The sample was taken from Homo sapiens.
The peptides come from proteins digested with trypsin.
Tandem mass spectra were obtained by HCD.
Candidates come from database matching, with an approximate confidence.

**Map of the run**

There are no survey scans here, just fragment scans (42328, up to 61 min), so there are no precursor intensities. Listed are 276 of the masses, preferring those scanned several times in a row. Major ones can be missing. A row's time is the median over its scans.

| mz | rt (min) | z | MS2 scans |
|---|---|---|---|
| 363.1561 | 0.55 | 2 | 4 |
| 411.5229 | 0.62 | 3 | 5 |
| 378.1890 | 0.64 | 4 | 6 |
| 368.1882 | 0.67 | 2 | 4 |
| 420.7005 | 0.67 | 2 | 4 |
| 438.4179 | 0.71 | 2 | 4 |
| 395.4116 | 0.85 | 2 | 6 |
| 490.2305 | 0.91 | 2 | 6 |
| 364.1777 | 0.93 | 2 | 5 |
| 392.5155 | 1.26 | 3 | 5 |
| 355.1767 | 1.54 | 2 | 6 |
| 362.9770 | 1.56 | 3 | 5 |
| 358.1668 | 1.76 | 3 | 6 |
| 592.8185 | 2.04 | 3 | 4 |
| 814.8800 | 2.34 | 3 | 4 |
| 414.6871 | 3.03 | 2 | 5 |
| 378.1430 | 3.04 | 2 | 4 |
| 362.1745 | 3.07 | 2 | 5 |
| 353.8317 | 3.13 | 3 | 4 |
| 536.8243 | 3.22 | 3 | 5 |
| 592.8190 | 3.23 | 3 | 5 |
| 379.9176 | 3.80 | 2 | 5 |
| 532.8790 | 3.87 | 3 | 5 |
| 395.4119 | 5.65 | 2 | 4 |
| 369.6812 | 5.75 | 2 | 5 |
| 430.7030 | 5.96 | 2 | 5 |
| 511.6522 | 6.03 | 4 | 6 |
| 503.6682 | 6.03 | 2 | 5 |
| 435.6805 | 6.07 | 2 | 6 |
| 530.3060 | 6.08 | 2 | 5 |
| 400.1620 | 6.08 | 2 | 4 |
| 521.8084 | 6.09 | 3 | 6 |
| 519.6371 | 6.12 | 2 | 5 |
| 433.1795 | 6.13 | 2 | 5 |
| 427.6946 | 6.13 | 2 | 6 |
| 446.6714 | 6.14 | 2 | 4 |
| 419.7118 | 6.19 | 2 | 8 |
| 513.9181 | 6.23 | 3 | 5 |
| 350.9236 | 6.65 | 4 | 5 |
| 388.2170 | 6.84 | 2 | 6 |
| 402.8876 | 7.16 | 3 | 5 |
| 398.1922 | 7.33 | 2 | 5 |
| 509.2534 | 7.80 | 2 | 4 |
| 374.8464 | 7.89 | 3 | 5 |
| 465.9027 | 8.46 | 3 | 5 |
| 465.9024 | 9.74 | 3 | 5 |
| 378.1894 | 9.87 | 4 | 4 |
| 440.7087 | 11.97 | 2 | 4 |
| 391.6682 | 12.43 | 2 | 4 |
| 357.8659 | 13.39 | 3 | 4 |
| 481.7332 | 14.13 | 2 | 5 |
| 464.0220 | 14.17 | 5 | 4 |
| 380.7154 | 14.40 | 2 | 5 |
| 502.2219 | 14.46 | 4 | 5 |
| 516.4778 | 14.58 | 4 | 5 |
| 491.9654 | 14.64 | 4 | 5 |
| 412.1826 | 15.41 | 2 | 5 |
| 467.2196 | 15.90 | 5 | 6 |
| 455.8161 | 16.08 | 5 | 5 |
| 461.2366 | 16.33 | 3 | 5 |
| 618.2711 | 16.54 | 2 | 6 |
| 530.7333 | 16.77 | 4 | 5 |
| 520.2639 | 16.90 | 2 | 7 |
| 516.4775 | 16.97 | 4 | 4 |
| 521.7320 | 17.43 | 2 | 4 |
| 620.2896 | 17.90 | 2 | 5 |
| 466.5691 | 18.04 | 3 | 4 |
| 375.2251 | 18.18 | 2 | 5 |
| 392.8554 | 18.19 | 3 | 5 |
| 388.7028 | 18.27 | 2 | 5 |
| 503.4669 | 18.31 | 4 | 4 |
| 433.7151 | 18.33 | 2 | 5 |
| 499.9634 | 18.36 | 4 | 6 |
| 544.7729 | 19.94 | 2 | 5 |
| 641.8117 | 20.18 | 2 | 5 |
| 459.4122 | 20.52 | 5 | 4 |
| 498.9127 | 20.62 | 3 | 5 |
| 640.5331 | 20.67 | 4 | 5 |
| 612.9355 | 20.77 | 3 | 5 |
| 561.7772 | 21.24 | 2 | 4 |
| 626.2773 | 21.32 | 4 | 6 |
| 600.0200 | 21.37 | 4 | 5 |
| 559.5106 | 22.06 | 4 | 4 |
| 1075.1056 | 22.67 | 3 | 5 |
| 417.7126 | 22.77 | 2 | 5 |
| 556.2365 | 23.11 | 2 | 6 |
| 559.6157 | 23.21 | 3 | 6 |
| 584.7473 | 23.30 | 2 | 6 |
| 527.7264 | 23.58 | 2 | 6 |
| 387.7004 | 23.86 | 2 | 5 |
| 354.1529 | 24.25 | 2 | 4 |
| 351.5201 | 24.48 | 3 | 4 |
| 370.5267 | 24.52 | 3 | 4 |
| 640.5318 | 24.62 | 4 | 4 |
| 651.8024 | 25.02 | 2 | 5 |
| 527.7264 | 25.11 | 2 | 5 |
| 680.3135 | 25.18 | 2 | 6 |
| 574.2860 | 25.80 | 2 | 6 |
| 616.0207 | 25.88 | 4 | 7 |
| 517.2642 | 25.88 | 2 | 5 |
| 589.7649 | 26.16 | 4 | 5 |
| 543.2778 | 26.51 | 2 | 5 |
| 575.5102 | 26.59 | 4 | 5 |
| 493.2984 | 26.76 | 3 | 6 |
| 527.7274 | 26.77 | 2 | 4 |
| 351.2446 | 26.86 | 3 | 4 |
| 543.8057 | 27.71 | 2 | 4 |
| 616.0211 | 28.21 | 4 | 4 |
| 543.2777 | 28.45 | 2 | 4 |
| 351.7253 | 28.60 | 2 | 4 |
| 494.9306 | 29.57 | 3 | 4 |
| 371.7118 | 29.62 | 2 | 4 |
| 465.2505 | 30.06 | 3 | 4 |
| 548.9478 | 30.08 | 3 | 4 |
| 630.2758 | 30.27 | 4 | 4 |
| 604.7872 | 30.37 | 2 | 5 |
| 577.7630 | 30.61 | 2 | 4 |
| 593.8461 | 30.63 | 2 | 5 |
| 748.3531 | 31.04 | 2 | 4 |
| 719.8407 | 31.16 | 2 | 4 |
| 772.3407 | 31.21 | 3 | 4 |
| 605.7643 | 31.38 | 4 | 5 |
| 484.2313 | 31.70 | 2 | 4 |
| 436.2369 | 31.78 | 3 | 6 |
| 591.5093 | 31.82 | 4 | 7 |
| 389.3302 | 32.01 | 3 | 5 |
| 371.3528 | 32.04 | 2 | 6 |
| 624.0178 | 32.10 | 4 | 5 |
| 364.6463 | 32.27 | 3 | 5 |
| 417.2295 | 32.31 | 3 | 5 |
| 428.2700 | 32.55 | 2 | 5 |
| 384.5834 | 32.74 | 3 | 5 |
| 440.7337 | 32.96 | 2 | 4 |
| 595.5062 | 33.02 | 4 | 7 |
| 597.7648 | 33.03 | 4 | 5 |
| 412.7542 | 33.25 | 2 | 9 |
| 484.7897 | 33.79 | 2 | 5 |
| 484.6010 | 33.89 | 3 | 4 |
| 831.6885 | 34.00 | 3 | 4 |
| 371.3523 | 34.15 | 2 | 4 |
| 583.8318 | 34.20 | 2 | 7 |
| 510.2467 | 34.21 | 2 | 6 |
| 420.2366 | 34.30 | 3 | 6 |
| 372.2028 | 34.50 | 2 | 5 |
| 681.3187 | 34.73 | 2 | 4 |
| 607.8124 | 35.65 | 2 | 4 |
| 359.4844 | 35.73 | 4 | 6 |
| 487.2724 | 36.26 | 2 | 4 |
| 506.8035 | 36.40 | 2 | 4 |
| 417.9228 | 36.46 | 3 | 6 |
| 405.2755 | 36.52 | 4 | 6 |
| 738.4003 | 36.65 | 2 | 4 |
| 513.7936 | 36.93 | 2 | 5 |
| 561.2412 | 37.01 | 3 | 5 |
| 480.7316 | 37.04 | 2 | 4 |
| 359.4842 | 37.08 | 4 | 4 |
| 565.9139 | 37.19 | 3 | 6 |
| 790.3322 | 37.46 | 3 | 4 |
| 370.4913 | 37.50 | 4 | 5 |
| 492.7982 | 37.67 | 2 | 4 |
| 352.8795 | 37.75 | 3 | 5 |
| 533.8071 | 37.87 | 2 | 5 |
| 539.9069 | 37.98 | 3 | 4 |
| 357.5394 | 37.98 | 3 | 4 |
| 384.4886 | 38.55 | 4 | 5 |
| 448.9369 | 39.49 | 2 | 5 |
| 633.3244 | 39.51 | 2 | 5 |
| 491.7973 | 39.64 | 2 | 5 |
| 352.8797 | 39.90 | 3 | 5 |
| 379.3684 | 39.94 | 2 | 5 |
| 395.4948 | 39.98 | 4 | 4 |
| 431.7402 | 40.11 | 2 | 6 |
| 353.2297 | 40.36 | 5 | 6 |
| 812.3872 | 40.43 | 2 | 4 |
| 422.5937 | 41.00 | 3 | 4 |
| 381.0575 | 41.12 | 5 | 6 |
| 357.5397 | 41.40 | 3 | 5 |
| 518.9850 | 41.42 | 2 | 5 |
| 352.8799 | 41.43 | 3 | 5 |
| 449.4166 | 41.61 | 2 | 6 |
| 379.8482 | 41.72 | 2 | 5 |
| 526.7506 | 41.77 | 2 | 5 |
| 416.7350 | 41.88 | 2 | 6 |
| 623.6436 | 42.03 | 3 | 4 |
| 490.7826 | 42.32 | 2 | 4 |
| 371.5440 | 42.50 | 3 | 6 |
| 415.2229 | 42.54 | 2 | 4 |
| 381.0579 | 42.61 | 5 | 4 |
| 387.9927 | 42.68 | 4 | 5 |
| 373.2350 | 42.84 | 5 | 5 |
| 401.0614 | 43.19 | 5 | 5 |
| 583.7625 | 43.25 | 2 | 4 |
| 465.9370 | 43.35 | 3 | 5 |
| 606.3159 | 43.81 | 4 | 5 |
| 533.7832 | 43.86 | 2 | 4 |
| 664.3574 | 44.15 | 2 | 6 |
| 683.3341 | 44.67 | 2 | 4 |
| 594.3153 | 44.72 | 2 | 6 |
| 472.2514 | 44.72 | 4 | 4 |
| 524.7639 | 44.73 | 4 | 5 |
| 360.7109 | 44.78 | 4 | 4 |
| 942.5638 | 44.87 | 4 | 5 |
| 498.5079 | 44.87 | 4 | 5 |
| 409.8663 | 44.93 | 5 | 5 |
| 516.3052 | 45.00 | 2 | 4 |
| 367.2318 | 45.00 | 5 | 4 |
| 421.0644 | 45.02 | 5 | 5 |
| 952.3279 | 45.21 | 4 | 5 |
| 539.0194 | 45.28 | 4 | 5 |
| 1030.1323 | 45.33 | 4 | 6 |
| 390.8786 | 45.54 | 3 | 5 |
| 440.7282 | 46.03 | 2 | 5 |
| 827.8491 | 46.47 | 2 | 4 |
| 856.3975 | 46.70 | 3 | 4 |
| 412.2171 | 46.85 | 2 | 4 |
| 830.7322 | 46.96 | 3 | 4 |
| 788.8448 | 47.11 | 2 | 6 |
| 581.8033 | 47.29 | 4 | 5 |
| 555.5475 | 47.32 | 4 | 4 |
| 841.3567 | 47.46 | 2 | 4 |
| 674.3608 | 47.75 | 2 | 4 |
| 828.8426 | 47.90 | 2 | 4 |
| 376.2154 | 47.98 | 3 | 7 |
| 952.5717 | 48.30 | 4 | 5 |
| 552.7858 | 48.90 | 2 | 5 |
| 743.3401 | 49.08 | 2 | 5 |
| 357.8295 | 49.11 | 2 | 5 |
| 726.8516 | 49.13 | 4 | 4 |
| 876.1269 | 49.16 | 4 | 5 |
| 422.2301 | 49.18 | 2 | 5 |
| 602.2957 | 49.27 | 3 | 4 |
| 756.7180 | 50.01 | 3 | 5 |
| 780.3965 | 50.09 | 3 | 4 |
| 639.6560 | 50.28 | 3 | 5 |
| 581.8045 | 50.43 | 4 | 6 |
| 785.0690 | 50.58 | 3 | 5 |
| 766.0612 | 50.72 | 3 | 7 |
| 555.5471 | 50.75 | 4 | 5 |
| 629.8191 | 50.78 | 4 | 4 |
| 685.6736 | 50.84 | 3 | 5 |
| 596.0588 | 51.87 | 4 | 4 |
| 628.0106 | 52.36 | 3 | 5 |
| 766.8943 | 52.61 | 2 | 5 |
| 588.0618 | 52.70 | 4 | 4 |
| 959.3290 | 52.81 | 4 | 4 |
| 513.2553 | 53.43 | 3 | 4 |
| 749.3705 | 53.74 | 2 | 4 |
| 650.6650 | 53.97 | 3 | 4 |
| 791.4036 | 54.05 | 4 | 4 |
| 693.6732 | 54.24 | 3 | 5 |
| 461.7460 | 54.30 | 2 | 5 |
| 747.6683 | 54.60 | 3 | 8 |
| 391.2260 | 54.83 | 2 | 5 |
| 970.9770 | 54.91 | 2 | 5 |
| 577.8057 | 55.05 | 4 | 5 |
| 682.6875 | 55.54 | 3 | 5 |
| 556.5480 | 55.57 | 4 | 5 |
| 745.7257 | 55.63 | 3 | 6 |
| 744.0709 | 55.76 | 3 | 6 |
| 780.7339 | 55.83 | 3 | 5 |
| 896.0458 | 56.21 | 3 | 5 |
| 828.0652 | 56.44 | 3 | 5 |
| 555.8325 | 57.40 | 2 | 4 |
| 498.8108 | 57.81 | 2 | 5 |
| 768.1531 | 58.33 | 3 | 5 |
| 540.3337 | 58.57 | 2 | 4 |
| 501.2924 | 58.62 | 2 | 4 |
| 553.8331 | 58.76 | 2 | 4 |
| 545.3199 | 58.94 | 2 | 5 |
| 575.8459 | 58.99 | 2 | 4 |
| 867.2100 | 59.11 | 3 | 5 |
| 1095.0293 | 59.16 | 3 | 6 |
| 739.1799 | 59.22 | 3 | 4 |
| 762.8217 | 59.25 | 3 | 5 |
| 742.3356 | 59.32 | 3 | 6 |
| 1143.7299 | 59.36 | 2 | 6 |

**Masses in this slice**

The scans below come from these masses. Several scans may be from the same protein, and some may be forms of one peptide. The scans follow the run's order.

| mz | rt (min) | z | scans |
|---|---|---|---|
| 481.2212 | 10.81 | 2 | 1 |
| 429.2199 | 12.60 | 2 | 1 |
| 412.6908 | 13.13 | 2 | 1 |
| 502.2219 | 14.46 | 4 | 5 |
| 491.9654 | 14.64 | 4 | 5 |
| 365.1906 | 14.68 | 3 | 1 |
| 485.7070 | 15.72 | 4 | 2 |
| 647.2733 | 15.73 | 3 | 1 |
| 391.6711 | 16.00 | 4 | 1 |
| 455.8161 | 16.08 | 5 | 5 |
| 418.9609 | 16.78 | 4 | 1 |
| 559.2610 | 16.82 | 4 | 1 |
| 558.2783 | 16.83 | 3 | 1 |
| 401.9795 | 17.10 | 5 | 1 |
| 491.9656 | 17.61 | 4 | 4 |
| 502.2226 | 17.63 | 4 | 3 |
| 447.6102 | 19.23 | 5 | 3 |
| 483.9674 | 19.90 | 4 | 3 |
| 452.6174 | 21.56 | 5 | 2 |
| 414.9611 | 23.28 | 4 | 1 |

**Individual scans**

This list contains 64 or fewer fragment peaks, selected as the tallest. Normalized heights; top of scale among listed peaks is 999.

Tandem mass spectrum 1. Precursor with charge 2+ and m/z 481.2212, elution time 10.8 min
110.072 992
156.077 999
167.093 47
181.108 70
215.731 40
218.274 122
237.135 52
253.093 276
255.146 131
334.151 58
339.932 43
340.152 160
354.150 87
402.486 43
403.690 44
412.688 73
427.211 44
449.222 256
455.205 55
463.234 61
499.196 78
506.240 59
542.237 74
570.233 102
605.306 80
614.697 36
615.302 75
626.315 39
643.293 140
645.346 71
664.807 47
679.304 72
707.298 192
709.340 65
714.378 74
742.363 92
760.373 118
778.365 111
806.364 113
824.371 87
Marked peaks: 156.077 [y1 +H], 255.146 [y2 +V], 463.234 [y4 +AH], 709.340 [y6 +VM(+15.99)], 824.371 [y7 +D], 412.688 [y7(2+)], 253.093 [b2 +HD], 499.196 [b4 +VM(+15.99)], 570.233 [b5 +A], 707.298 [b6 +H], 354.150 [b6(2+)], 806.364 [b7 +V], 403.690 [b7(2+)], 237.135 [y2-H2O], 645.346 [y6-CH4SO], 760.373 [y7-CH4SO], 334.151 [b3-H2O], 643.293 [b6-CH4SO], 742.363 [b7-CH4SO], 542.237 [a5], 778.365 [a7], 449.222 [p-CH4SO(2+)], 455.205 [VM(+15.99)AH internal], 110.072 [Imm-H]
Assignment: HDVM(+15.99)AHVH
Conf.: firm, 99%
From: Adenylosuccinate lyase (ADSL, P30566)

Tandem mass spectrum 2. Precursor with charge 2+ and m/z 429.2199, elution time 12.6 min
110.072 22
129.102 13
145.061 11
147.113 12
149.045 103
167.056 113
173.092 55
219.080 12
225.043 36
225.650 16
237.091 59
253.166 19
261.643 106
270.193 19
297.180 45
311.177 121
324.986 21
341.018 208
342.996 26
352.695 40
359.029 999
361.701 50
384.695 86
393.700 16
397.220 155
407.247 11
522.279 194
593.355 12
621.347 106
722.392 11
Marked peaks: 237.091 [y2 +M(+15.99)A], 270.193 [b2 +LR], 522.279 [b4 +HD], 261.643 [b4(2+)], 621.347 [b5 +V], 311.177 [b5(2+)], 384.695 [b6(2+) +M(+15.99)], 173.092 [y2-CH4SO], 219.080 [y2-H2O], 253.166 [b2-NH3], 593.355 [a5], 397.220 [p-CH4SO(2+)], 110.072 [Imm-H]
Assignment: LRHDVM(+15.99)A
Conf.: firm, 99%
From: Adenylosuccinate lyase (ADSL, P30566)

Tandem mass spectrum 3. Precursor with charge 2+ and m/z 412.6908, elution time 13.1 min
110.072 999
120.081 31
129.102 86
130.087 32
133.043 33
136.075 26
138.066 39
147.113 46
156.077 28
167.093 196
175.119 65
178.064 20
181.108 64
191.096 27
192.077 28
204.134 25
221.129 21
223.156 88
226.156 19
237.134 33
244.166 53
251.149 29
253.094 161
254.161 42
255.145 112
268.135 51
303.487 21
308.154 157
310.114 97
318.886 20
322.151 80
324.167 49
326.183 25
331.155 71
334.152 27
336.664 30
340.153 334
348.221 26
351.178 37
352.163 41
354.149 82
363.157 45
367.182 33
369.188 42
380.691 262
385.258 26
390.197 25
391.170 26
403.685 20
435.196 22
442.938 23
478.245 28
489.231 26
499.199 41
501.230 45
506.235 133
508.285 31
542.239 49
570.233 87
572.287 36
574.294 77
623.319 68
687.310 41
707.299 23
Against scan 1, this peptide measures about 137.06 Da lighter. The peaks in common include scan 1's b2, b4, b5, b6 and b6(2+). Moved by the same mass: scan 1's y6 to 572.287 (y5 here), y7 to 687.310 (y6 here).
Marked peaks: 255.145 [y2 +HV], 326.183 [y3 +A], 572.287 [y5 +VM(+15.99)], 687.310 [y6 +D], 253.094 [b2 +HD], 352.163 [b3 +V], 499.199 [b4 +M(+15.99)], 570.233 [b5 +A], 707.299 [b6 +H], 354.149 [b6(2+)], 237.134 [y2-H2O], 508.285 [y5-CH4SO], 623.319 [y6-CH4SO], 334.152 [b3-H2O], 506.235 [b5-CH4SO], 324.167 [a3], 542.239 [a5], 380.691 [p-CH4SO(2+)], 403.685 [p-H2O(2+)], 110.072 [Imm-H]
Assignment: HDVM(+15.99)AHV
Conf.: firm, 99%
From: Adenylosuccinate lyase (ADSL, P30566)

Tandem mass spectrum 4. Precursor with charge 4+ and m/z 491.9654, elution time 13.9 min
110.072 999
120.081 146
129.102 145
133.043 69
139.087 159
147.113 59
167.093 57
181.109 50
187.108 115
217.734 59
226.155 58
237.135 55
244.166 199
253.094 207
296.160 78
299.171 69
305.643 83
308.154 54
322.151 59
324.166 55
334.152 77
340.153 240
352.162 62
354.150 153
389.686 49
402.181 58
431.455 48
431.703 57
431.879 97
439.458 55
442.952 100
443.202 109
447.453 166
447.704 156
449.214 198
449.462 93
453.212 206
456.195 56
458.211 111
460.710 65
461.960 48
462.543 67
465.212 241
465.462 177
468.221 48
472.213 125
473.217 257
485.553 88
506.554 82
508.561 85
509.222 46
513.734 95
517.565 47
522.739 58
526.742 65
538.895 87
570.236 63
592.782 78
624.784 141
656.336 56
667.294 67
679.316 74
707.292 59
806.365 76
Against scan 1, this peptide measures about 1003.40 Da heavier. The peaks in common include that scan's b2, b5, b6, b6(2+) and b7.
Marked peaks: 147.113 [y1 +K], 244.166 [y2 +P], 253.094 [b2 +HD], 352.162 [b3 +V], 570.236 [b5 +M(+15.99)A], 707.292 [b6 +H], 354.150 [b6(2+)], 806.365 [b7 +V], 472.213 [b8(2+) +H], 522.739 [b9(2+) +T], 624.784 [b11(2+) +FG], 129.102 [y1-H2O], 226.155 [y2-H2O], 334.152 [b3-H2O], 513.734 [b9-H2O(2+)], 324.166 [a3], 443.202 [HTFG internal], 110.072 [Imm-H], 120.081 [Imm-F], 133.043 [Imm-C(cam)]
Assignment: HDVM(+15.99)AHVHTFGH(+15.99)C(+57.02)C(+57.02)PK
Conf.: fair, 70%
From: Adenylosuccinate lyase (ADSL, P30566), if the peptide is right

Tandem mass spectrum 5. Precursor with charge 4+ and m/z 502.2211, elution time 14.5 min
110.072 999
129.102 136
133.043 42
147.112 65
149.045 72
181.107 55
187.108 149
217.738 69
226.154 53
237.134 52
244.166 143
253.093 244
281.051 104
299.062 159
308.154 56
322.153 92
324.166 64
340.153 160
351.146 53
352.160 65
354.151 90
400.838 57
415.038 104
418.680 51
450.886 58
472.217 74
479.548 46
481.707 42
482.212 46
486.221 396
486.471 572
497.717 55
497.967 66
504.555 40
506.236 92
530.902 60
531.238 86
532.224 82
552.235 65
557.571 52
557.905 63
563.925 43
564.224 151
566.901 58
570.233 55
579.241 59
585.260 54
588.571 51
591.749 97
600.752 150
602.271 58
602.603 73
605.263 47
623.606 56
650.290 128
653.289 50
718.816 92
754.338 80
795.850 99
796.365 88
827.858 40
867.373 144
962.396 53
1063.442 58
Marked peaks: nothing assigned
Assignment: not identified

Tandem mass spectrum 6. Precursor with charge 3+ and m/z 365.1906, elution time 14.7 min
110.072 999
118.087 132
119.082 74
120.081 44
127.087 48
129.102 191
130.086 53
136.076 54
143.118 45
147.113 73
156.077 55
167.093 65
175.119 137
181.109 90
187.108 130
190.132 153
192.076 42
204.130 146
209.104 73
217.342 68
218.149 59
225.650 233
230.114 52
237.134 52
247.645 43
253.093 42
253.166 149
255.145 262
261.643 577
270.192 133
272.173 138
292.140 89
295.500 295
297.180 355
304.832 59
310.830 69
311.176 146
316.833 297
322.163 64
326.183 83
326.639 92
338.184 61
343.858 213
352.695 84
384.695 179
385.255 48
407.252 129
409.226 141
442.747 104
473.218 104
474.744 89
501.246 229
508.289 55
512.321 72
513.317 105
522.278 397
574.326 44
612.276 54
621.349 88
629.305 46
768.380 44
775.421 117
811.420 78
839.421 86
Compared with scan 2, this peptide measures about 236.12 Da heavier. Shared peaks include scan 2's b2, b4, b4(2+), b5, b5(2+) and b6(2+). Shifted by that mass: scan 2's y2 to 473.218 (y4 here).
Marked peaks: 118.087 [y1 +V], 255.145 [y2 +H], 326.183 [y3 +A], 473.218 [y4 +M(+15.99)], 270.192 [b2 +LR], 407.252 [b3 +H], 204.130 [b3(2+)], 522.278 [b4 +D], 261.643 [b4(2+)], 621.349 [b5 +V], 311.176 [b5(2+)], 768.380 [b6 +M(+15.99)], 384.695 [b6(2+)], 839.421 [b7 +A], 237.134 [y2-H2O], 508.289 [y5-CH4SO], 253.166 [b2-NH3], 127.087 [b2-NH3(2+)], 775.421 [b7-CH4SO], 811.420 [a7], 343.858 [p-CH4SO(3+)], 181.109 [AH-CO internal], 209.104 [AH internal], 253.093 [HD internal], 110.072 [Imm-H]
Assignment: LRHDVM(+15.99)AHV
Conf.: firm, 99%
From: Adenylosuccinate lyase (ADSL, P30566)

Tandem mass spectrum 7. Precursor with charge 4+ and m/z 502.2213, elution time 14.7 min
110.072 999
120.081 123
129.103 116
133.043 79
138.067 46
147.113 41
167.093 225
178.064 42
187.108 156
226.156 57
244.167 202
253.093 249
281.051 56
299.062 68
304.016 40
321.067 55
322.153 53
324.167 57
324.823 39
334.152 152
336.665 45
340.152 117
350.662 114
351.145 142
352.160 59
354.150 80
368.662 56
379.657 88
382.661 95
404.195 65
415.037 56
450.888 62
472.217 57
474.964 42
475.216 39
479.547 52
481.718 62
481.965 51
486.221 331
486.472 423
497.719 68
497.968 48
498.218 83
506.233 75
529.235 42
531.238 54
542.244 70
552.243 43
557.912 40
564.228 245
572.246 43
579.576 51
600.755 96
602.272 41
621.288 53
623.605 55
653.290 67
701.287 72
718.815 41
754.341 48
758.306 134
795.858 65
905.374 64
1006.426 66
Marked peaks: 147.113 [y1 +K], 244.167 [y2 +P], 404.195 [y3 +C(+57.02)], 564.228 [y4 +C(+57.02)], 701.287 [y5 +H], 351.145 [y5(2+)], 758.306 [y6 +G], 379.657 [y6(2+)], 905.374 [y7 +F], 1006.426 [y8 +T], 572.246 [y9(2+) +H], 718.815 [y11(2+) +H(+57.02)V], 479.547 [y11(3+)], 754.341 [y12(2+) +A], 552.243 [y13(3+) +M(+15.99)], 623.605 [y15(3+) +DV], 253.093 [b2 +HD], 352.160 [b3 +V], 382.661 [b6(2+) +M(+15.99)AH(+57.02)], 334.152 [b8(3+) +VH], 653.290 [b11(2+) +TFG], 129.103 [y1-H2O], 226.156 [y2-H2O], 506.233 [b5-CH4SO], 542.244 [b9-H2O(2+)], 324.167 [a3], 486.221 [p-CH4SO(4+)], 497.719 [p-H2O(4+)], 497.968 [p-NH3(4+)], 321.067 [C(+57.02)C(+57.02) internal], 110.072 [Imm-H], 120.081 [Imm-F], 133.043 [Imm-C(cam)], 486.472 [p-CH4SO(4+) isotope], 498.218 [p-NH3(4+) isotope]
Assignment: HDVM(+15.99)AH(+57.02)VHTFGHC(+57.02)C(+57.02)PK
Conf.: speculative, 35%
Alternatives: HDVM(+15.99)AHVH(+57.02)TFGHC(+57.02)C(+57.02)PK [speculative, 35%]
From: Adenylosuccinate lyase (ADSL, P30566), if the peptide is right

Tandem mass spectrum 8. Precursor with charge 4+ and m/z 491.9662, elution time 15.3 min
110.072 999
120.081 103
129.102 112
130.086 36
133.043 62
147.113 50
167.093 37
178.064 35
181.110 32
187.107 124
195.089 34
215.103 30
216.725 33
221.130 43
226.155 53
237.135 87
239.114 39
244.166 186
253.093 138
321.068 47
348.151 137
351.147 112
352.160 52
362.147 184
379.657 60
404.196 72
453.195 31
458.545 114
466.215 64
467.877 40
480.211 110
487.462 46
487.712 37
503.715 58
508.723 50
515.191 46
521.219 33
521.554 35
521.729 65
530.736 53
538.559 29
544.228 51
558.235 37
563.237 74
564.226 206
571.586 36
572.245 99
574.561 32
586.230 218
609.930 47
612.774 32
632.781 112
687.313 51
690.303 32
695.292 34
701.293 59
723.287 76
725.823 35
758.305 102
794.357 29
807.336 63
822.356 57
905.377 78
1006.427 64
Marked peaks: 147.113 [y1 +K], 244.166 [y2 +P], 404.196 [y3 +C(+57.02)], 564.226 [y4 +C(+57.02)], 701.293 [y5 +H], 351.147 [y5(2+)], 758.305 [y6 +G], 379.657 [y6(2+)], 905.377 [y7 +F], 453.195 [y7(2+)], 1006.427 [y8 +T], 503.715 [y8(2+)], 572.245 [y9(2+) +H], 690.303 [y11(2+) +HV], 725.823 [y12(2+) +A], 807.336 [y13(2+) +M(+31.99)], 538.559 [y13(3+)], 571.586 [y14(3+) +V], 609.930 [y15(3+) +D], 253.093 [b2 +HD], 352.160 [b3 +V], 515.191 [b4 +M(+31.99)], 586.230 [b5 +A], 723.287 [b6 +H], 362.147 [b6(2+)], 822.356 [b7 +V], 480.211 [b8(2+) +H], 530.736 [b9(2+) +T], 632.781 [b11(2+) +FG], 467.877 [b12(3+) +H], 521.219 [b13(3+) +C(+57.02)], 574.561 [b14(3+) +C(+57.02)], 129.102 [y1-H2O], 130.086 [y1-NH3], 226.155 [y2-H2O], 563.237 [y9-H2O(2+)], 612.774 [y10-H2O(2+)], 521.729 [b9-H2O(2+)], 558.235 [a5], 695.292 [a6], 794.357 [a7], 487.462 [p-H2O(4+)], 487.712 [p-NH3(4+)], 167.093 [GH-CO internal], 187.107 [DV-CO internal], 195.089 [GH internal], 215.103 [DV internal], 237.135 [HV internal], 239.114 [HT internal], 321.068 [C(+57.02)C(+57.02) internal], 110.072 [Imm-H], 120.081 [Imm-F], 133.043 [Imm-C(cam)], 521.554 [b13(3+) isotope]
Assignment: HDVM(+31.99)AHVHTFGHC(+57.02)C(+57.02)PK
Conf.: good, 90%
From: Adenylosuccinate lyase (ADSL, P30566)

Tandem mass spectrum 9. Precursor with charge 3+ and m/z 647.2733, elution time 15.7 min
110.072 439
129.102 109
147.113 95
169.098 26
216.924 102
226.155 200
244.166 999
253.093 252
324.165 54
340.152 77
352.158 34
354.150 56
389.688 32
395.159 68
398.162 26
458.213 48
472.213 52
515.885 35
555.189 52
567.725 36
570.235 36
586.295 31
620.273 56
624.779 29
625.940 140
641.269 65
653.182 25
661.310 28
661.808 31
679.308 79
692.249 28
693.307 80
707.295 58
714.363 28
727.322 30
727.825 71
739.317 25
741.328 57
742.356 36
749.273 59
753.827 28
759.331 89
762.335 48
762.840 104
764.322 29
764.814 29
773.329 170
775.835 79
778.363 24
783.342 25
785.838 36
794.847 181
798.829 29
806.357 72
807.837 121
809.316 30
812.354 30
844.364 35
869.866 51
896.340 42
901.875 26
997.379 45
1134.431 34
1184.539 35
Against scan 1, this peptide measures about 978.37 Da heavier. Shared peaks include that scan's b2, b5, b6, b6(2+) and b7. Shifted by that mass, divided by the ion's charge: scan 1's y1 to 1134.431 (y9 here), y7(2+) to 901.875 (y15(2+) here).
Marked peaks: 147.113 [y1 +K], 244.166 [y2 +P], 395.159 [y3 +C(+47.98)], 555.189 [y4 +C(+57.02)], 692.249 [y5 +H], 749.273 [y6 +G], 896.340 [y7 +F], 997.379 [y8 +T], 1134.431 [y9 +H], 567.725 [y9(2+)], 844.364 [y14(2+)], 901.875 [y15(2+) +D], 253.093 [b2 +HD], 352.158 [b3 +V], 570.235 [b5 +M(+15.99)A], 707.295 [b6 +H], 354.150 [b6(2+)], 806.357 [b7 +V], 472.213 [b8(2+) +H], 624.779 [b11(2+) +TFG], 693.307 [b12(2+) +H], 773.329 [b13(2+) +C(+57.02)], 129.102 [y1-H2O], 226.155 [y2-H2O], 764.322 [b13-H2O(2+)], 324.165 [a3], 778.363 [a7], 625.940 [p-CH4SO(3+)], 641.269 [p-H2O(3+)], 110.072 [Imm-H]
Assignment: HDVM(+15.99)AHVHTFGHC(+57.02)C(+47.98)PK
Conf.: good, 90%
From: Adenylosuccinate lyase (ADSL, P30566)

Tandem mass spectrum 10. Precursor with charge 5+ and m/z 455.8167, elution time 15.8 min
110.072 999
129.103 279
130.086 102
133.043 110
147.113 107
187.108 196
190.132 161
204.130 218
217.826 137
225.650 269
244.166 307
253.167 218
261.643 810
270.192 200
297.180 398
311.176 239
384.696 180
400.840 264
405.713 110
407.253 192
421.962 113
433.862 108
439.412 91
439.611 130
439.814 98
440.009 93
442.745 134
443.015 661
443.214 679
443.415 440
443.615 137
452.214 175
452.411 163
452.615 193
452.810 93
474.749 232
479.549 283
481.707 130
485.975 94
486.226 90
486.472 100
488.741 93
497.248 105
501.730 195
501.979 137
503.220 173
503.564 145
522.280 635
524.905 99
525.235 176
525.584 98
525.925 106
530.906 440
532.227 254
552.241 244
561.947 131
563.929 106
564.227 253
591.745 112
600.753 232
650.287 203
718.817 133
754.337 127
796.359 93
Relative to scan 6, this peptide measures about 1181.50 Da heavier. Recurring here: that scan's b2, b3, b3(2+), b4, b4(2+), b5(2+) and b6(2+).
Marked peaks: 147.113 [y1 +K], 244.166 [y2 +P], 564.227 [y4 +C(+57.02)C(+57.02)], 481.707 [y7(2+) +FGH(+57.02)], 532.227 [y8(2+) +T], 600.753 [y9(2+) +H], 400.840 [y9(3+)], 650.287 [y10(2+) +V], 433.862 [y10(3+)], 718.817 [y11(2+) +H], 479.549 [y11(3+)], 754.337 [y12(2+) +A], 503.220 [y12(3+)], 552.241 [y13(3+) +M(+15.99)], 270.192 [b2 +LR], 407.253 [b3 +H], 204.130 [b3(2+)], 522.280 [b4 +D], 261.643 [b4(2+)], 311.176 [b5(2+) +V], 384.696 [b6(2+) +M(+15.99)], 488.741 [b8(2+) +AH], 129.103 [y1-H2O], 130.086 [y1-NH3], 591.745 [y9-H2O(2+)], 253.167 [b2-NH3], 443.015 [p-CH4SO(5+)], 452.214 [p-H2O(5+)], 452.411 [p-NH3(5+)], 110.072 [Imm-H], 133.043 [Imm-C(cam)], 443.214 [p-CH4SO(5+) isotope], 443.415 [p-CH4SO(5+) 2nd isotope], 443.615 [p-CH4SO(5+) 3rd isotope], 452.615 [p-NH3(5+) isotope]
Assignment: LRHDVM(+15.99)AHVHTFGH(+57.02)C(+57.02)C(+57.02)PK
Conf.: fair, 65%
From: Adenylosuccinate lyase (ADSL, P30566), if the peptide is right

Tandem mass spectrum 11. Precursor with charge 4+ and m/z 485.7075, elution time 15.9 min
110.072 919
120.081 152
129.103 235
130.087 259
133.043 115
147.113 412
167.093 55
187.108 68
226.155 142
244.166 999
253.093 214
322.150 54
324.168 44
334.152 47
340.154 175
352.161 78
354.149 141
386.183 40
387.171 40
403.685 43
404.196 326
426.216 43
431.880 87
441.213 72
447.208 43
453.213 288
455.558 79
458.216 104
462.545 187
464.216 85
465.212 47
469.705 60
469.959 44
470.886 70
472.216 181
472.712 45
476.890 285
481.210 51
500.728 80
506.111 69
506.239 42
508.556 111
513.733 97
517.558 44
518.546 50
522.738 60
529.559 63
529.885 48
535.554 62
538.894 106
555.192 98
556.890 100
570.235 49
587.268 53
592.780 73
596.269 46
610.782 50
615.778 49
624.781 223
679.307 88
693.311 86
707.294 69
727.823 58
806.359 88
The same neutral mass as scan 9, in a different charge state and at about the same time. A modification may sit on another residue here, which would move the fragments between the two sites. The peaks in common include scan 9's b6(2+), b7, b8(2+), b11(2+), b12(2+), y1, y2 and y4.
Marked peaks: 147.113 [y1 +K], 244.166 [y2 +P], 404.196 [y3 +C(+57.02)], 555.192 [y4 +C(+47.98)], 481.210 [y12(3+)], 253.093 [b2 +HD], 352.161 [b3 +V], 570.235 [b5 +M(+15.99)A], 707.294 [b6 +H], 354.149 [b6(2+)], 806.359 [b7 +V], 403.685 [b7(2+)], 472.216 [b8(2+) +H], 522.738 [b9(2+) +T], 596.269 [b10(2+) +F], 624.781 [b11(2+) +G], 693.311 [b12(2+) +H], 462.545 [b12(3+)], 129.103 [y1-H2O], 130.087 [y1-NH3], 226.155 [y2-H2O], 386.183 [y3-H2O], 387.171 [y3-NH3], 334.152 [b3-H2O], 506.239 [b5-CH4SO], 513.733 [b9-H2O(2+)], 587.268 [b10-H2O(2+)], 615.778 [b11-H2O(2+)], 324.168 [a3], 469.705 [p-CH4SO(4+)], 506.111 [GHC(+47.98)C(+57.02) internal], 110.072 [Imm-H], 120.081 [Imm-F], 133.043 [Imm-C(cam)], 469.959 [p-CH4SO(4+) isotope]
Assignment: HDVM(+15.99)AHVHTFGHC(+47.98)C(+57.02)PK
Conf.: good, 90%
From: Adenylosuccinate lyase (ADSL, P30566)

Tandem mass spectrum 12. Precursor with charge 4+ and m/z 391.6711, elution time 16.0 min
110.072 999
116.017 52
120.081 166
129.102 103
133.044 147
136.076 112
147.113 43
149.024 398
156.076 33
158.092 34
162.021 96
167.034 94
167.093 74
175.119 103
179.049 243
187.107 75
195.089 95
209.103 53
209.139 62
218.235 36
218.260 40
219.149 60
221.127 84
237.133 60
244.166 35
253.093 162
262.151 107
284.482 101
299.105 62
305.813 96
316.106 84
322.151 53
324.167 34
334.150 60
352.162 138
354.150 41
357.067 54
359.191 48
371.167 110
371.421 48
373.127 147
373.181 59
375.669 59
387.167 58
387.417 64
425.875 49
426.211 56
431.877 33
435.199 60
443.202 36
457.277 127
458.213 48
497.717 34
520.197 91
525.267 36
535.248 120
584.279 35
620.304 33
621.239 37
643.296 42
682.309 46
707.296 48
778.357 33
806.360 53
Relative to scan 1, the neutral mass is about 602.23 Da heavier. The peaks in common include scan 1's b2, b6, b6(2+) and b7.
Marked peaks: 179.049 [y1 +C(+57.02)], 316.106 [y2 +H], 373.127 [y3 +G], 520.197 [y4 +F], 621.239 [y5 +T], 497.717 [y8(2+) +HVH], 253.093 [b2 +HD], 352.162 [b3 +V], 707.296 [b6 +M(+15.99)AH], 354.150 [b6(2+)], 806.360 [b7 +V], 334.150 [b3-H2O], 435.199 [b4-CH4SO], 643.296 [b6-CH4SO], 324.167 [a3], 375.669 [p-CH4SO(4+)], 387.167 [p-H2O(4+)], 387.417 [p-NH3(4+)], 167.093 [GH-CO internal], 195.089 [GH internal], 209.103 [AH internal], 209.139 [HV-CO internal], 237.133 [HV internal], 443.202 [HTFG internal], 110.072 [Imm-H], 120.081 [Imm-F], 133.044 [Imm-C(cam)]
Assignment: HDVM(+15.99)AHVHTFGHC(+57.02)
Conf.: good, 95%
From: Adenylosuccinate lyase (ADSL, P30566)

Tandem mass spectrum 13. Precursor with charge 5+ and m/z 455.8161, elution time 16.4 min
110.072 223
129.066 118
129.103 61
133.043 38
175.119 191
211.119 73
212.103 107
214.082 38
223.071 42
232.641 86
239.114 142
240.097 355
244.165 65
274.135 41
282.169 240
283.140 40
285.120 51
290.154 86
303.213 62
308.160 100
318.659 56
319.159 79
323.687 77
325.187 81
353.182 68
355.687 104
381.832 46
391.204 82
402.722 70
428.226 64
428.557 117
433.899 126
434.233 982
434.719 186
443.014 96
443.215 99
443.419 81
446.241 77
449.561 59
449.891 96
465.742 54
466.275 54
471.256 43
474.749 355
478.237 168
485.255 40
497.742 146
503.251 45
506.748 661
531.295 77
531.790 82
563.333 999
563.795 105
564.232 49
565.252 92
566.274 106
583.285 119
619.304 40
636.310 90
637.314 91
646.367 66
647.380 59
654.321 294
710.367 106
Marked peaks: nothing assigned
Assignment: no confident match

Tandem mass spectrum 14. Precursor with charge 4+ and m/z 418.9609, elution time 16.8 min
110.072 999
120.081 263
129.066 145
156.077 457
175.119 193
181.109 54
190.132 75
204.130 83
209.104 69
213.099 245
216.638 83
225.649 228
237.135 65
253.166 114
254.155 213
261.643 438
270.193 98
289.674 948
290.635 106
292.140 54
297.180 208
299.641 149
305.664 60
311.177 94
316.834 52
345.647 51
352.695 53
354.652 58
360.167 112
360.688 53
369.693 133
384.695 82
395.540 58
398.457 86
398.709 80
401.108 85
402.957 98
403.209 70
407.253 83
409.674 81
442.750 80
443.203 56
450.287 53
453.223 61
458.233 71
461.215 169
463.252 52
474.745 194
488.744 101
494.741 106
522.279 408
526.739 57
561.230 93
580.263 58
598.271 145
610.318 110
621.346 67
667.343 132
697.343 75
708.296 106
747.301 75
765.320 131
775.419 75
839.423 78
Compared with scan 6, the neutral mass is about 579.26 Da heavier. The peaks in common include scan 6's b3, b3(2+), b4, b4(2+), b5, b5(2+), b6(2+) and b7. Shifted by that mass: that scan's y1 to 697.343 (y6 here).
Marked peaks: 156.077 [y1 +H], 213.099 [y2 +G], 360.167 [y3 +F], 461.215 [y4 +T], 598.271 [y5 +H], 299.641 [y5(2+)], 697.343 [y6 +V], 453.223 [y8(2+) +AH], 526.739 [y9(2+) +M(+15.99)], 270.193 [b2 +LR], 407.253 [b3 +H], 204.130 [b3(2+)], 522.279 [b4 +D], 261.643 [b4(2+)], 621.346 [b5 +V], 311.177 [b5(2+)], 384.695 [b6(2+) +M(+15.99)], 839.423 [b7 +A], 488.744 [b8(2+) +H], 443.203 [y4-H2O], 580.263 [y5-H2O], 290.635 [y5-H2O(2+)], 494.741 [y9-CH4SO(2+)], 253.166 [b2-NH3], 775.419 [b7-CH4SO], 402.957 [p-CH4SO(4+)], 181.109 [AH-CO internal], 209.104 [AH internal], 237.135 [HV internal], 110.072 [Imm-H], 120.081 [Imm-F], 403.209 [p-CH4SO(4+) isotope]
Assignment: LRHDVM(+15.99)AHVHTFGH
Conf.: firm, 99%
From: Adenylosuccinate lyase (ADSL, P30566)

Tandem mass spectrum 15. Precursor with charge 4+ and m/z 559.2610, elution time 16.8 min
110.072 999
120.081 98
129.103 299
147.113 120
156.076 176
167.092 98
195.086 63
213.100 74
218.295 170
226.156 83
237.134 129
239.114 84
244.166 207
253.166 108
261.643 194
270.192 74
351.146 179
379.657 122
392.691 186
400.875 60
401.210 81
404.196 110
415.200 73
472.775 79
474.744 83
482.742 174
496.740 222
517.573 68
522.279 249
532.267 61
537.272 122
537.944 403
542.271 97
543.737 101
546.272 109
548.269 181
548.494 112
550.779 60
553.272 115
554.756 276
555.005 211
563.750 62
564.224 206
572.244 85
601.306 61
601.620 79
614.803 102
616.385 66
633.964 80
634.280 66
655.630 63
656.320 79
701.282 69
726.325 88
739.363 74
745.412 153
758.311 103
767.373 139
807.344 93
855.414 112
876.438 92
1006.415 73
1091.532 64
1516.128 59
Relative to scan 8, the neutral mass is about 269.18 Da heavier. The peaks in common include scan 8's y4, y5, y5(2+), y6, y6(2+), y8, y9(2+) and y13(2+). Moved by the same mass, divided by the ion's charge: scan 8's b2 to 522.279 (b4 here), b5 to 855.414 (b7 here), b6(2+) to 496.740 (b8(2+) here), b7 to 1091.532 (b9 here), b8(2+) to 614.803 (b10(2+) here).
Marked peaks: 147.113 [y1 +K], 244.166 [y2 +P], 404.196 [y3 +C(+57.02)], 564.224 [y4 +C(+57.02)], 701.282 [y5 +H], 351.146 [y5(2+)], 758.311 [y6 +G], 379.657 [y6(2+)], 1006.415 [y8 +TF], 572.244 [y9(2+) +H], 807.344 [y13(2+)], 270.192 [b2 +LR], 522.279 [b4 +HD], 261.643 [b4(2+)], 392.691 [b6(2+) +VM(+31.99)], 855.414 [b7 +A], 496.740 [b8(2+) +H], 1091.532 [b9 +V], 546.272 [b9(2+)], 614.803 [b10(2+) +H], 767.373 [b13(2+) +TFG], 129.103 [y1-H2O], 226.156 [y2-H2O], 253.166 [b2-NH3], 537.272 [b9-H2O(2+)], 656.320 [b11-H2O(2+)], 554.756 [p-H2O(4+)], 555.005 [p-NH3(4+)], 167.092 [GH-CO internal], 195.086 [GH internal], 237.134 [HV internal], 239.114 [HT internal], 110.072 [Imm-H], 120.081 [Imm-F]
Assignment: LRHDVM(+31.99)AHVHTFGHC(+57.02)C(+57.02)PK
Conf.: good, 90%
From: Adenylosuccinate lyase (ADSL, P30566)

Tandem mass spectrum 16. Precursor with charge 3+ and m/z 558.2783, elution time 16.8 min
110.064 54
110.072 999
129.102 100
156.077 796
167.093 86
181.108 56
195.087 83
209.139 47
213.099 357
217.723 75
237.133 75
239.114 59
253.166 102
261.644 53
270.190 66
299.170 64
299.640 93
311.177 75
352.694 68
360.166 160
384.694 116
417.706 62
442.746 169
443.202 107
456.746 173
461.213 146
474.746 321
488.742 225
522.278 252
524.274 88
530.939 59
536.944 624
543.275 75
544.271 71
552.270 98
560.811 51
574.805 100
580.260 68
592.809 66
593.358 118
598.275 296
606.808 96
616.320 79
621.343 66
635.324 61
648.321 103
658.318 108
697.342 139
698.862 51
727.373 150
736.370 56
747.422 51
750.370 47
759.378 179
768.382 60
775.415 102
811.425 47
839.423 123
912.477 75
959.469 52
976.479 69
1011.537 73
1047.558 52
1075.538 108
Same neutral mass as scan 14, at another charge and at about the same time. The peaks in common include that scan's b8(2+), y1, y2, y3, y4, y5, y5(2+) and y6.
Marked peaks: 156.077 [y1 +H], 213.099 [y2 +G], 360.166 [y3 +F], 461.213 [y4 +T], 598.275 [y5 +H], 299.640 [y5(2+)], 697.342 [y6 +V], 417.706 [y7(2+) +H], 270.190 [b2 +LR], 522.278 [b4 +HD], 261.644 [b4(2+)], 621.343 [b5 +V], 311.177 [b5(2+)], 768.382 [b6 +M(+15.99)], 384.694 [b6(2+)], 839.423 [b7 +A], 976.479 [b8 +H], 488.742 [b8(2+)], 1075.538 [b9 +V], 606.808 [b10(2+) +H], 759.378 [b13(2+) +TFG], 195.087 [y2-H2O], 443.202 [y4-H2O], 580.260 [y5-H2O], 253.166 [b2-NH3], 750.370 [b6-H2O], 775.415 [b7-CH4SO], 912.477 [b8-CH4SO], 648.321 [b11-H2O(2+)], 811.425 [a7], 1047.558 [a9], 536.944 [p-CH4SO(3+)], 552.270 [p-H2O(3+)], 209.139 [HV-CO internal], 237.133 [HV internal], 239.114 [HT internal], 110.072 [Imm-H]
Assignment: LRHDVM(+15.99)AHVHTFGH
Conf.: firm, 99%
From: Adenylosuccinate lyase (ADSL, P30566)

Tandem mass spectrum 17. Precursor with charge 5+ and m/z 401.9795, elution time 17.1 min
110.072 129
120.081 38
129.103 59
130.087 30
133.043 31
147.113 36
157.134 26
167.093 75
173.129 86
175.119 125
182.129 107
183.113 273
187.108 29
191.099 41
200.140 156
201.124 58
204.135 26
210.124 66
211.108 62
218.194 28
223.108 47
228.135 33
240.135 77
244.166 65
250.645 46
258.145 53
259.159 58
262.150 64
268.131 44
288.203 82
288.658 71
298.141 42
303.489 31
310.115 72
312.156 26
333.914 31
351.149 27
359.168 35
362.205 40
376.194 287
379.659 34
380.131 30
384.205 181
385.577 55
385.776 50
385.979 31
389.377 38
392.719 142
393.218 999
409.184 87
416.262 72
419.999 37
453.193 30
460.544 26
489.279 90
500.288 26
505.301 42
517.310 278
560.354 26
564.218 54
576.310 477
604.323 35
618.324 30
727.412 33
Marked peaks: 147.113 [y1 +K], 244.166 [y2 +P], 351.149 [y5(2+) +HC(+57.02)C(+57.02)], 379.659 [y6(2+) +G], 453.193 [y7(2+) +F], 460.544 [y11(3+)], 310.115 [b2 +H(+57.02)D], 409.184 [b3 +V], 129.103 [y1-H2O], 130.087 [y1-NH3], 167.093 [a1], 110.072 [Imm-H], 120.081 [Imm-F], 133.043 [Imm-C(cam)]
Assignment: H(+57.02)DVM(+15.99)AHVHTFGHC(+57.02)C(+57.02)PK
Conf.: speculative, 15%
Alternatives: (+57.02)-HDVM(+15.99)AHVHTFGHC(+57.02)C(+57.02)PK [speculative, 15%]; HD(+57.02)VM(+15.99)AHVHTFGHC(+57.02)C(+57.02)PK [speculative, 5%]
From: Adenylosuccinate lyase (ADSL, P30566), if the peptide is right

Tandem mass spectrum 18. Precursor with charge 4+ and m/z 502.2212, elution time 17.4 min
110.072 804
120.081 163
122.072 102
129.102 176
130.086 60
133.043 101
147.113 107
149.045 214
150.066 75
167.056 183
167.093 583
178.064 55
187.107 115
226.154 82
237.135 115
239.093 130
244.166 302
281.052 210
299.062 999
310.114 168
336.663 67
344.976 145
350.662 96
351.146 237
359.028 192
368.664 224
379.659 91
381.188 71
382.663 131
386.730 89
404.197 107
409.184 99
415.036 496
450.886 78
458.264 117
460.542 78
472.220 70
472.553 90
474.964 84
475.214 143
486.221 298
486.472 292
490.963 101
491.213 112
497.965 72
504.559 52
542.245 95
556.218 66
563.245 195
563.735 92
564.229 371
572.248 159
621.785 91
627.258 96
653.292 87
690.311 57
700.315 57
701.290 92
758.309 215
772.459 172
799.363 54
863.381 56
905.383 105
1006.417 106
Marked peaks: 147.113 [y1 +K], 244.166 [y2 +P], 404.197 [y3 +C(+57.02)], 564.229 [y4 +C(+57.02)], 701.290 [y5 +H], 351.146 [y5(2+)], 758.309 [y6 +G], 379.659 [y6(2+)], 905.383 [y7 +F], 1006.417 [y8 +T], 572.248 [y9(2+) +H], 621.785 [y10(2+) +V], 690.311 [y11(2+) +H], 460.542 [y11(3+)], 310.114 [b2 +H(+57.02)D], 409.184 [b3 +V], 556.218 [b4 +M(+15.99)], 627.258 [b5 +A], 382.663 [b6(2+) +H], 863.381 [b7 +V], 653.292 [b11(2+)], 129.102 [y1-H2O], 130.086 [y1-NH3], 226.154 [y2-H2O], 563.245 [y9-H2O(2+)], 563.735 [y9-NH3(2+)], 700.315 [b6-CH4SO], 542.245 [b9-H2O(2+)], 167.093 [a1], 381.188 [a3], 486.221 [p-CH4SO(4+)], 497.965 [p-NH3(4+)], 237.135 [HV internal], 110.072 [Imm-H], 120.081 [Imm-F], 133.043 [Imm-C(cam)], 486.472 [p-CH4SO(4+) isotope]
Assignment: H(+57.02)DVM(+15.99)AHVHTFGHC(+57.02)C(+57.02)PK
Conf.: tentative, 40%
Alternatives: HD(+57.02)VM(+15.99)AHVHTFGHC(+57.02)C(+57.02)PK [speculative, 15%]; (+57.02)-HDVM(+15.99)AHVHTFGHC(+57.02)C(+57.02)PK [speculative, 15%]
From: Adenylosuccinate lyase (ADSL, P30566), if the peptide is right

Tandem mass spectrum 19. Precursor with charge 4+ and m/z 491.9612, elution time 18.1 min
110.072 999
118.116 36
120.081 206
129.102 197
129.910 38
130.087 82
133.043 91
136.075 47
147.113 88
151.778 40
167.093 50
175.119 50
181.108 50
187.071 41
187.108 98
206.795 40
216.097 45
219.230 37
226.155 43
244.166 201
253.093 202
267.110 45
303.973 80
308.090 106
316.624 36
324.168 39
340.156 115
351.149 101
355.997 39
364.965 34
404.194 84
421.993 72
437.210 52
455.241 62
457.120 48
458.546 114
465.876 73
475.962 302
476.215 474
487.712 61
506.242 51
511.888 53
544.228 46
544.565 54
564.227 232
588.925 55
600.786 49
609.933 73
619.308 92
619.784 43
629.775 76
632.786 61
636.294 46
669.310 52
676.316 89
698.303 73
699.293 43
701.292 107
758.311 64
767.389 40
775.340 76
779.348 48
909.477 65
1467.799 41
Marked peaks: 147.113 [y1 +K], 244.166 [y2 +P], 404.194 [y3 +C(+57.02)], 564.227 [y4 +C(+57.02)], 701.292 [y5 +H], 351.149 [y5(2+)], 758.311 [y6 +G], 629.775 [y10(2+)], 698.303 [y11(2+) +H], 465.876 [y11(3+)], 609.933 [y15(3+)], 253.093 [b2 +HD], 632.786 [b11(2+)], 129.102 [y1-H2O], 130.087 [y1-NH3], 226.155 [y2-H2O], 324.168 [a3], 475.962 [p-CH4SO(4+)], 487.712 [p-NH3(4+)], 110.072 [Imm-H], 120.081 [Imm-F], 133.043 [Imm-C(cam)], 476.215 [p-CH4SO(4+) isotope]
Assignment: HDVM(+15.99)AHVH(+15.99)TFGHC(+57.02)C(+57.02)PK
Conf.: speculative, 30%
From: Adenylosuccinate lyase (ADSL, P30566), if the peptide is right

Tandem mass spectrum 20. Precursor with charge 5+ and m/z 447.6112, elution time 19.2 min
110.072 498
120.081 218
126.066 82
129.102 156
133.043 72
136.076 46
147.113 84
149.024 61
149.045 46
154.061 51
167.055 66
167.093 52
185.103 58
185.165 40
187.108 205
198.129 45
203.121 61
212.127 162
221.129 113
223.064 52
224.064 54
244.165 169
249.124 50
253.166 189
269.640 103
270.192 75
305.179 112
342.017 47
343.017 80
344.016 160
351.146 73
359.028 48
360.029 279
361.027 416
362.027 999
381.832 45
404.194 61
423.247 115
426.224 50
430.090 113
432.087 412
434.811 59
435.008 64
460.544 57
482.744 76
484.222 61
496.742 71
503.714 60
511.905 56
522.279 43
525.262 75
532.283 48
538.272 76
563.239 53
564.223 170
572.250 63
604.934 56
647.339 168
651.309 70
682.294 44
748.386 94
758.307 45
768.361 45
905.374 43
The same neutral mass as scan 15, in a different charge state, but 2 min later. A modification may sit on another residue here, which would move the fragments between the two sites. The peaks in common include scan 15's b8(2+), y1, y2, y3, y4, y5(2+), y6 and y9(2+).
Marked peaks: 147.113 [y1 +K], 244.165 [y2 +P], 404.194 [y3 +C(+57.02)], 564.223 [y4 +C(+57.02)], 351.146 [y5(2+) +H], 758.307 [y6 +G], 905.374 [y7 +F], 503.714 [y8(2+) +T], 572.250 [y9(2+) +H], 381.832 [y9(3+)], 460.544 [y11(3+) +HV], 484.222 [y12(3+) +A], 270.192 [b2 +LR], 423.247 [b3 +H(+15.99)], 212.127 [b3(2+)], 538.272 [b4 +D], 269.640 [b4(2+)], 496.742 [b8(2+)], 129.102 [y1-H2O], 563.239 [y9-H2O(2+)], 253.166 [b2-NH3], 203.121 [b3-H2O(2+)], 434.811 [p-CH4SO(5+)], 110.072 [Imm-H], 120.081 [Imm-F], 133.043 [Imm-C(cam)], 435.008 [p-CH4SO(5+) isotope]
Assignment: LRH(+15.99)DVM(+15.99)AHVHTFGHC(+57.02)C(+57.02)PK
Conf.: good, 85%
From: Adenylosuccinate lyase (ADSL, P30566)

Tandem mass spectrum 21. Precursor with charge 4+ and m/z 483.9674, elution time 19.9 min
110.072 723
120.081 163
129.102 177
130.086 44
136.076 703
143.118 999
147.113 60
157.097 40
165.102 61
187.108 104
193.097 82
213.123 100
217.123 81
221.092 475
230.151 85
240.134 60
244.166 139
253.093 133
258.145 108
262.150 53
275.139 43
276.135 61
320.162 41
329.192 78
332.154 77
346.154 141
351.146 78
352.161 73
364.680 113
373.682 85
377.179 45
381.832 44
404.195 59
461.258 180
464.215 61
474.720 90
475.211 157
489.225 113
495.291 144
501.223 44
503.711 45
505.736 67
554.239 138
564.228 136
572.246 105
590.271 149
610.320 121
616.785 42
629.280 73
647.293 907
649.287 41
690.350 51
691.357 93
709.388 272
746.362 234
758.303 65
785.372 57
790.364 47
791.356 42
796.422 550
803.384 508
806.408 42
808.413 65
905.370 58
Compared with scan 8, this peptide measures about 32.00 Da lighter. The peaks in common include scan 8's y2, y3, y4, y5(2+), y6, y7, y8(2+) and y9(2+). Shifted by that mass, divided by the ion's charge: scan 8's b5 to 554.239, b6(2+) to 346.154, b7 to 790.364, b8(2+) to 464.215, b11(2+) to 616.785.
Marked peaks: 147.113 [y1 +K], 244.166 [y2 +P], 404.195 [y3 +C(+57.02)], 564.228 [y4 +C(+57.02)], 351.146 [y5(2+) +H], 758.303 [y6 +G], 905.370 [y7 +F], 503.711 [y8(2+) +T], 572.246 [y9(2+) +H], 381.832 [y9(3+)], 791.356 [y13(2+)], 253.093 [b2 +HD], 352.161 [b3 +V], 554.239 [b5 +MA], 346.154 [b6(2+) +H], 790.364 [b7 +V], 464.215 [b8(2+) +H], 616.785 [b11(2+) +TFG], 129.102 [y1-H2O], 130.086 [y1-NH3], 505.736 [b9-H2O(2+)], 110.072 [Imm-H], 120.081 [Imm-F]
Assignment: HDVMAHVHTFGHC(+57.02)C(+57.02)PK
Conf.: firm, 99%
From: Adenylosuccinate lyase (ADSL, P30566)
Another precursor seems to contribute: YGVGTC(+57.02)GPR [z=2] - 221.092 [b2], 320.162 [b3], 329.192 [y3], 377.179 [b4], 489.225 [y4], 590.271 [y5], 647.293 [y6], 746.362 [y7], 803.384 [y8]

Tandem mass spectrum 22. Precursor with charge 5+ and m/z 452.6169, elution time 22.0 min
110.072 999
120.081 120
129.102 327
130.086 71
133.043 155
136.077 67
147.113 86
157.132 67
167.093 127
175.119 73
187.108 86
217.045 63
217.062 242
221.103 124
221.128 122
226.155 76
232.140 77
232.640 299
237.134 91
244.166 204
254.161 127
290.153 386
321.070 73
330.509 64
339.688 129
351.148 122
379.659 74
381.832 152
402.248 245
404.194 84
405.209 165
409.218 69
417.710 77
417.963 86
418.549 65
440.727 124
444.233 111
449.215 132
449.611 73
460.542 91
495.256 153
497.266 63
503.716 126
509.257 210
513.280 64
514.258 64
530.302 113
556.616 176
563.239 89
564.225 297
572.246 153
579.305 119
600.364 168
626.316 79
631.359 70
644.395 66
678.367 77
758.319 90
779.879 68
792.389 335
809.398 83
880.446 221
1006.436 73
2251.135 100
Compared with scan 20, this peptide measures about 25.03 Da heavier. Recurring here: that scan's y2, y3, y4, y5(2+), y8(2+), y9(2+), y9(3+) and y11(3+). Shifted by that mass, divided by the ion's charge: that scan's b8(2+) to 509.257.
Marked peaks: 147.113 [y1 +K], 244.166 [y2 +P], 404.194 [y3 +C(+57.02)], 564.225 [y4 +C(+57.02)], 351.148 [y5(2+) +H], 379.659 [y6(2+) +G], 1006.436 [y8 +TF], 503.716 [y8(2+)], 572.246 [y9(2+) +H], 381.832 [y9(3+)], 460.542 [y11(3+) +HV], 232.640 [b3(2+) +(+57.02)-LRH], 579.305 [b4 +D], 290.153 [b4(2+)], 678.367 [b5 +V], 339.688 [b5(2+)], 405.209 [b6(2+) +M], 880.446 [b7 +A], 440.727 [b7(2+)], 509.257 [b8(2+) +H], 418.549 [b10(3+) +VH], 129.102 [y1-H2O], 130.086 [y1-NH3], 226.155 [y2-H2O], 563.239 [y9-H2O(2+)], 792.389 [b6-NH3], 449.215 [p-NH3(5+)], 237.134 [HV internal], 321.070 [C(+57.02)C(+57.02) internal], 110.072 [Imm-H], 120.081 [Imm-F], 133.043 [Imm-C(cam)]
Assignment: (+57.02)-LRHDVMAHVHTFGHC(+57.02)C(+57.02)PK
Conf.: tentative, 55%
Alternatives: LRH(+57.02)DVMAHVHTFGHC(+57.02)C(+57.02)PK [speculative, 15%]
From: Adenylosuccinate lyase (ADSL, P30566), if the peptide is right

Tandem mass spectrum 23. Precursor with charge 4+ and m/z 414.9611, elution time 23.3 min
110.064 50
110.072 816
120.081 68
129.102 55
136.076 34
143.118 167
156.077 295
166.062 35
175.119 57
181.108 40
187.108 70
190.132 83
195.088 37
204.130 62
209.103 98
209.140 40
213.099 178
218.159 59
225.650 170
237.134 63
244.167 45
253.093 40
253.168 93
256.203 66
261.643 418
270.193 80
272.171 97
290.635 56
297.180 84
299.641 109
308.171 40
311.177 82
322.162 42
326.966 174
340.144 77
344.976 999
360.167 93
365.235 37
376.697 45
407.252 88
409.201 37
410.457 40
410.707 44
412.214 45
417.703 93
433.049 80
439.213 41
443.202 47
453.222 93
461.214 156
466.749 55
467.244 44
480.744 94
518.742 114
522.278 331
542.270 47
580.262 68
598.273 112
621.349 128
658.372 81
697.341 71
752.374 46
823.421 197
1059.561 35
Against scan 16, the neutral mass is about 16.00 Da lighter. The peaks in common include that scan's y1, y2, y3, y4, y5, y5(2+), y6 and y7(2+). Shifted by that mass, divided by the ion's charge: scan 16's b6(2+) to 376.697, b7 to 823.421, b8(2+) to 480.744, b9 to 1059.561.
Marked peaks: 156.077 [y1 +H], 213.099 [y2 +G], 360.167 [y3 +F], 461.214 [y4 +T], 598.273 [y5 +H], 299.641 [y5(2+)], 697.341 [y6 +V], 417.703 [y7(2+) +H], 453.222 [y8(2+) +A], 518.742 [y9(2+) +M], 270.193 [b2 +LR], 407.252 [b3 +H], 204.130 [b3(2+)], 522.278 [b4 +D], 261.643 [b4(2+)], 621.349 [b5 +V], 311.177 [b5(2+)], 376.697 [b6(2+) +M], 823.421 [b7 +A], 412.214 [b7(2+)], 480.744 [b8(2+) +H], 1059.561 [b9 +V], 195.088 [y2-H2O], 443.202 [y4-H2O], 580.262 [y5-H2O], 290.635 [y5-H2O(2+)], 253.168 [b2-NH3], 410.457 [p-H2O(4+)], 410.707 [p-NH3(4+)], 181.108 [AH-CO internal], 209.103 [AH internal], 209.140 [HV-CO internal], 237.134 [HV internal], 253.093 [HD internal], 308.171 [AHV internal], 340.144 [MAH internal], 439.213 [VMAH internal], 110.072 [Imm-H], 120.081 [Imm-F]
Assignment: LRHDVMAHVHTFGH
Conf.: firm, 99%
From: Adenylosuccinate lyase (ADSL, P30566)

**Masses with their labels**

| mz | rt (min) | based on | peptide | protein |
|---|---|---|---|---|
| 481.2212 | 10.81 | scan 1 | HDVM(+15.99)AHVH | ADSL |
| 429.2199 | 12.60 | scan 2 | LRHDVM(+15.99)A | ADSL |
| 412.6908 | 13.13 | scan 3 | HDVM(+15.99)AHV | ADSL |
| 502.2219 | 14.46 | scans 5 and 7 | HDVM(+15.99)AH(+57.02)VHTFGHC(+57.02)C(+57.02)PK (only a guess) | ADSL, if the peptide is right |
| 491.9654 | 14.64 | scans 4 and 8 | HDVM(+31.99)AHVHTFGHC(+57.02)C(+57.02)PK | ADSL |
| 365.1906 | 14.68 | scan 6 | LRHDVM(+15.99)AHV | ADSL |
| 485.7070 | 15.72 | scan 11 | HDVM(+15.99)AHVHTFGHC(+47.98)C(+57.02)PK | ADSL |
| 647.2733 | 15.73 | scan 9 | HDVM(+15.99)AHVHTFGHC(+57.02)C(+47.98)PK | ADSL |
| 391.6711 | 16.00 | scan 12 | HDVM(+15.99)AHVHTFGHC(+57.02) | ADSL |
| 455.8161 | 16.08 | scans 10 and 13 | LRHDVM(+15.99)AHVHTFGH(+57.02)C(+57.02)C(+57.02)PK (uncertain) | ADSL, if the peptide is right |
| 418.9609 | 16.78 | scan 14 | LRHDVM(+15.99)AHVHTFGH | ADSL |
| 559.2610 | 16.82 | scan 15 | LRHDVM(+31.99)AHVHTFGHC(+57.02)C(+57.02)PK | ADSL |
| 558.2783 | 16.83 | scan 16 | LRHDVM(+15.99)AHVHTFGH | ADSL |
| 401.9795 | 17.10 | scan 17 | H(+57.02)DVM(+15.99)AHVHTFGHC(+57.02)C(+57.02)PK (only a guess) | ADSL, if the peptide is right |
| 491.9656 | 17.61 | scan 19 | HDVM(+15.99)AHVH(+15.99)TFGHC(+57.02)C(+57.02)PK (only a guess) | ADSL, if the peptide is right |
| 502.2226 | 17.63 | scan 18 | H(+57.02)DVM(+15.99)AHVHTFGHC(+57.02)C(+57.02)PK (only a guess) | ADSL, if the peptide is right |
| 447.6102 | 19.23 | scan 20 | LRH(+15.99)DVM(+15.99)AHVHTFGHC(+57.02)C(+57.02)PK | ADSL |
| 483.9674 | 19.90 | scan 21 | HDVMAHVHTFGHC(+57.02)C(+57.02)PK | ADSL |
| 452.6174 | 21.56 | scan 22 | (+57.02)-LRHDVMAHVHTFGHC(+57.02)C(+57.02)PK (uncertain) | ADSL, if the peptide is right |
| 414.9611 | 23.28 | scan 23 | LRHDVMAHVHTFGH | ADSL |

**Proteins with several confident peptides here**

- Scans 1, 2, 3, 6, 8, 9, 11, 12, 14, 15, 16, 20, 21 and 23: 8 peptides of Adenylosuccinate lyase (ADSL, P30566). These scans cover residues 84-101 of its 484 residues. Scans 4, 7, 10, 17, 18, 19 and 22 may belong here too.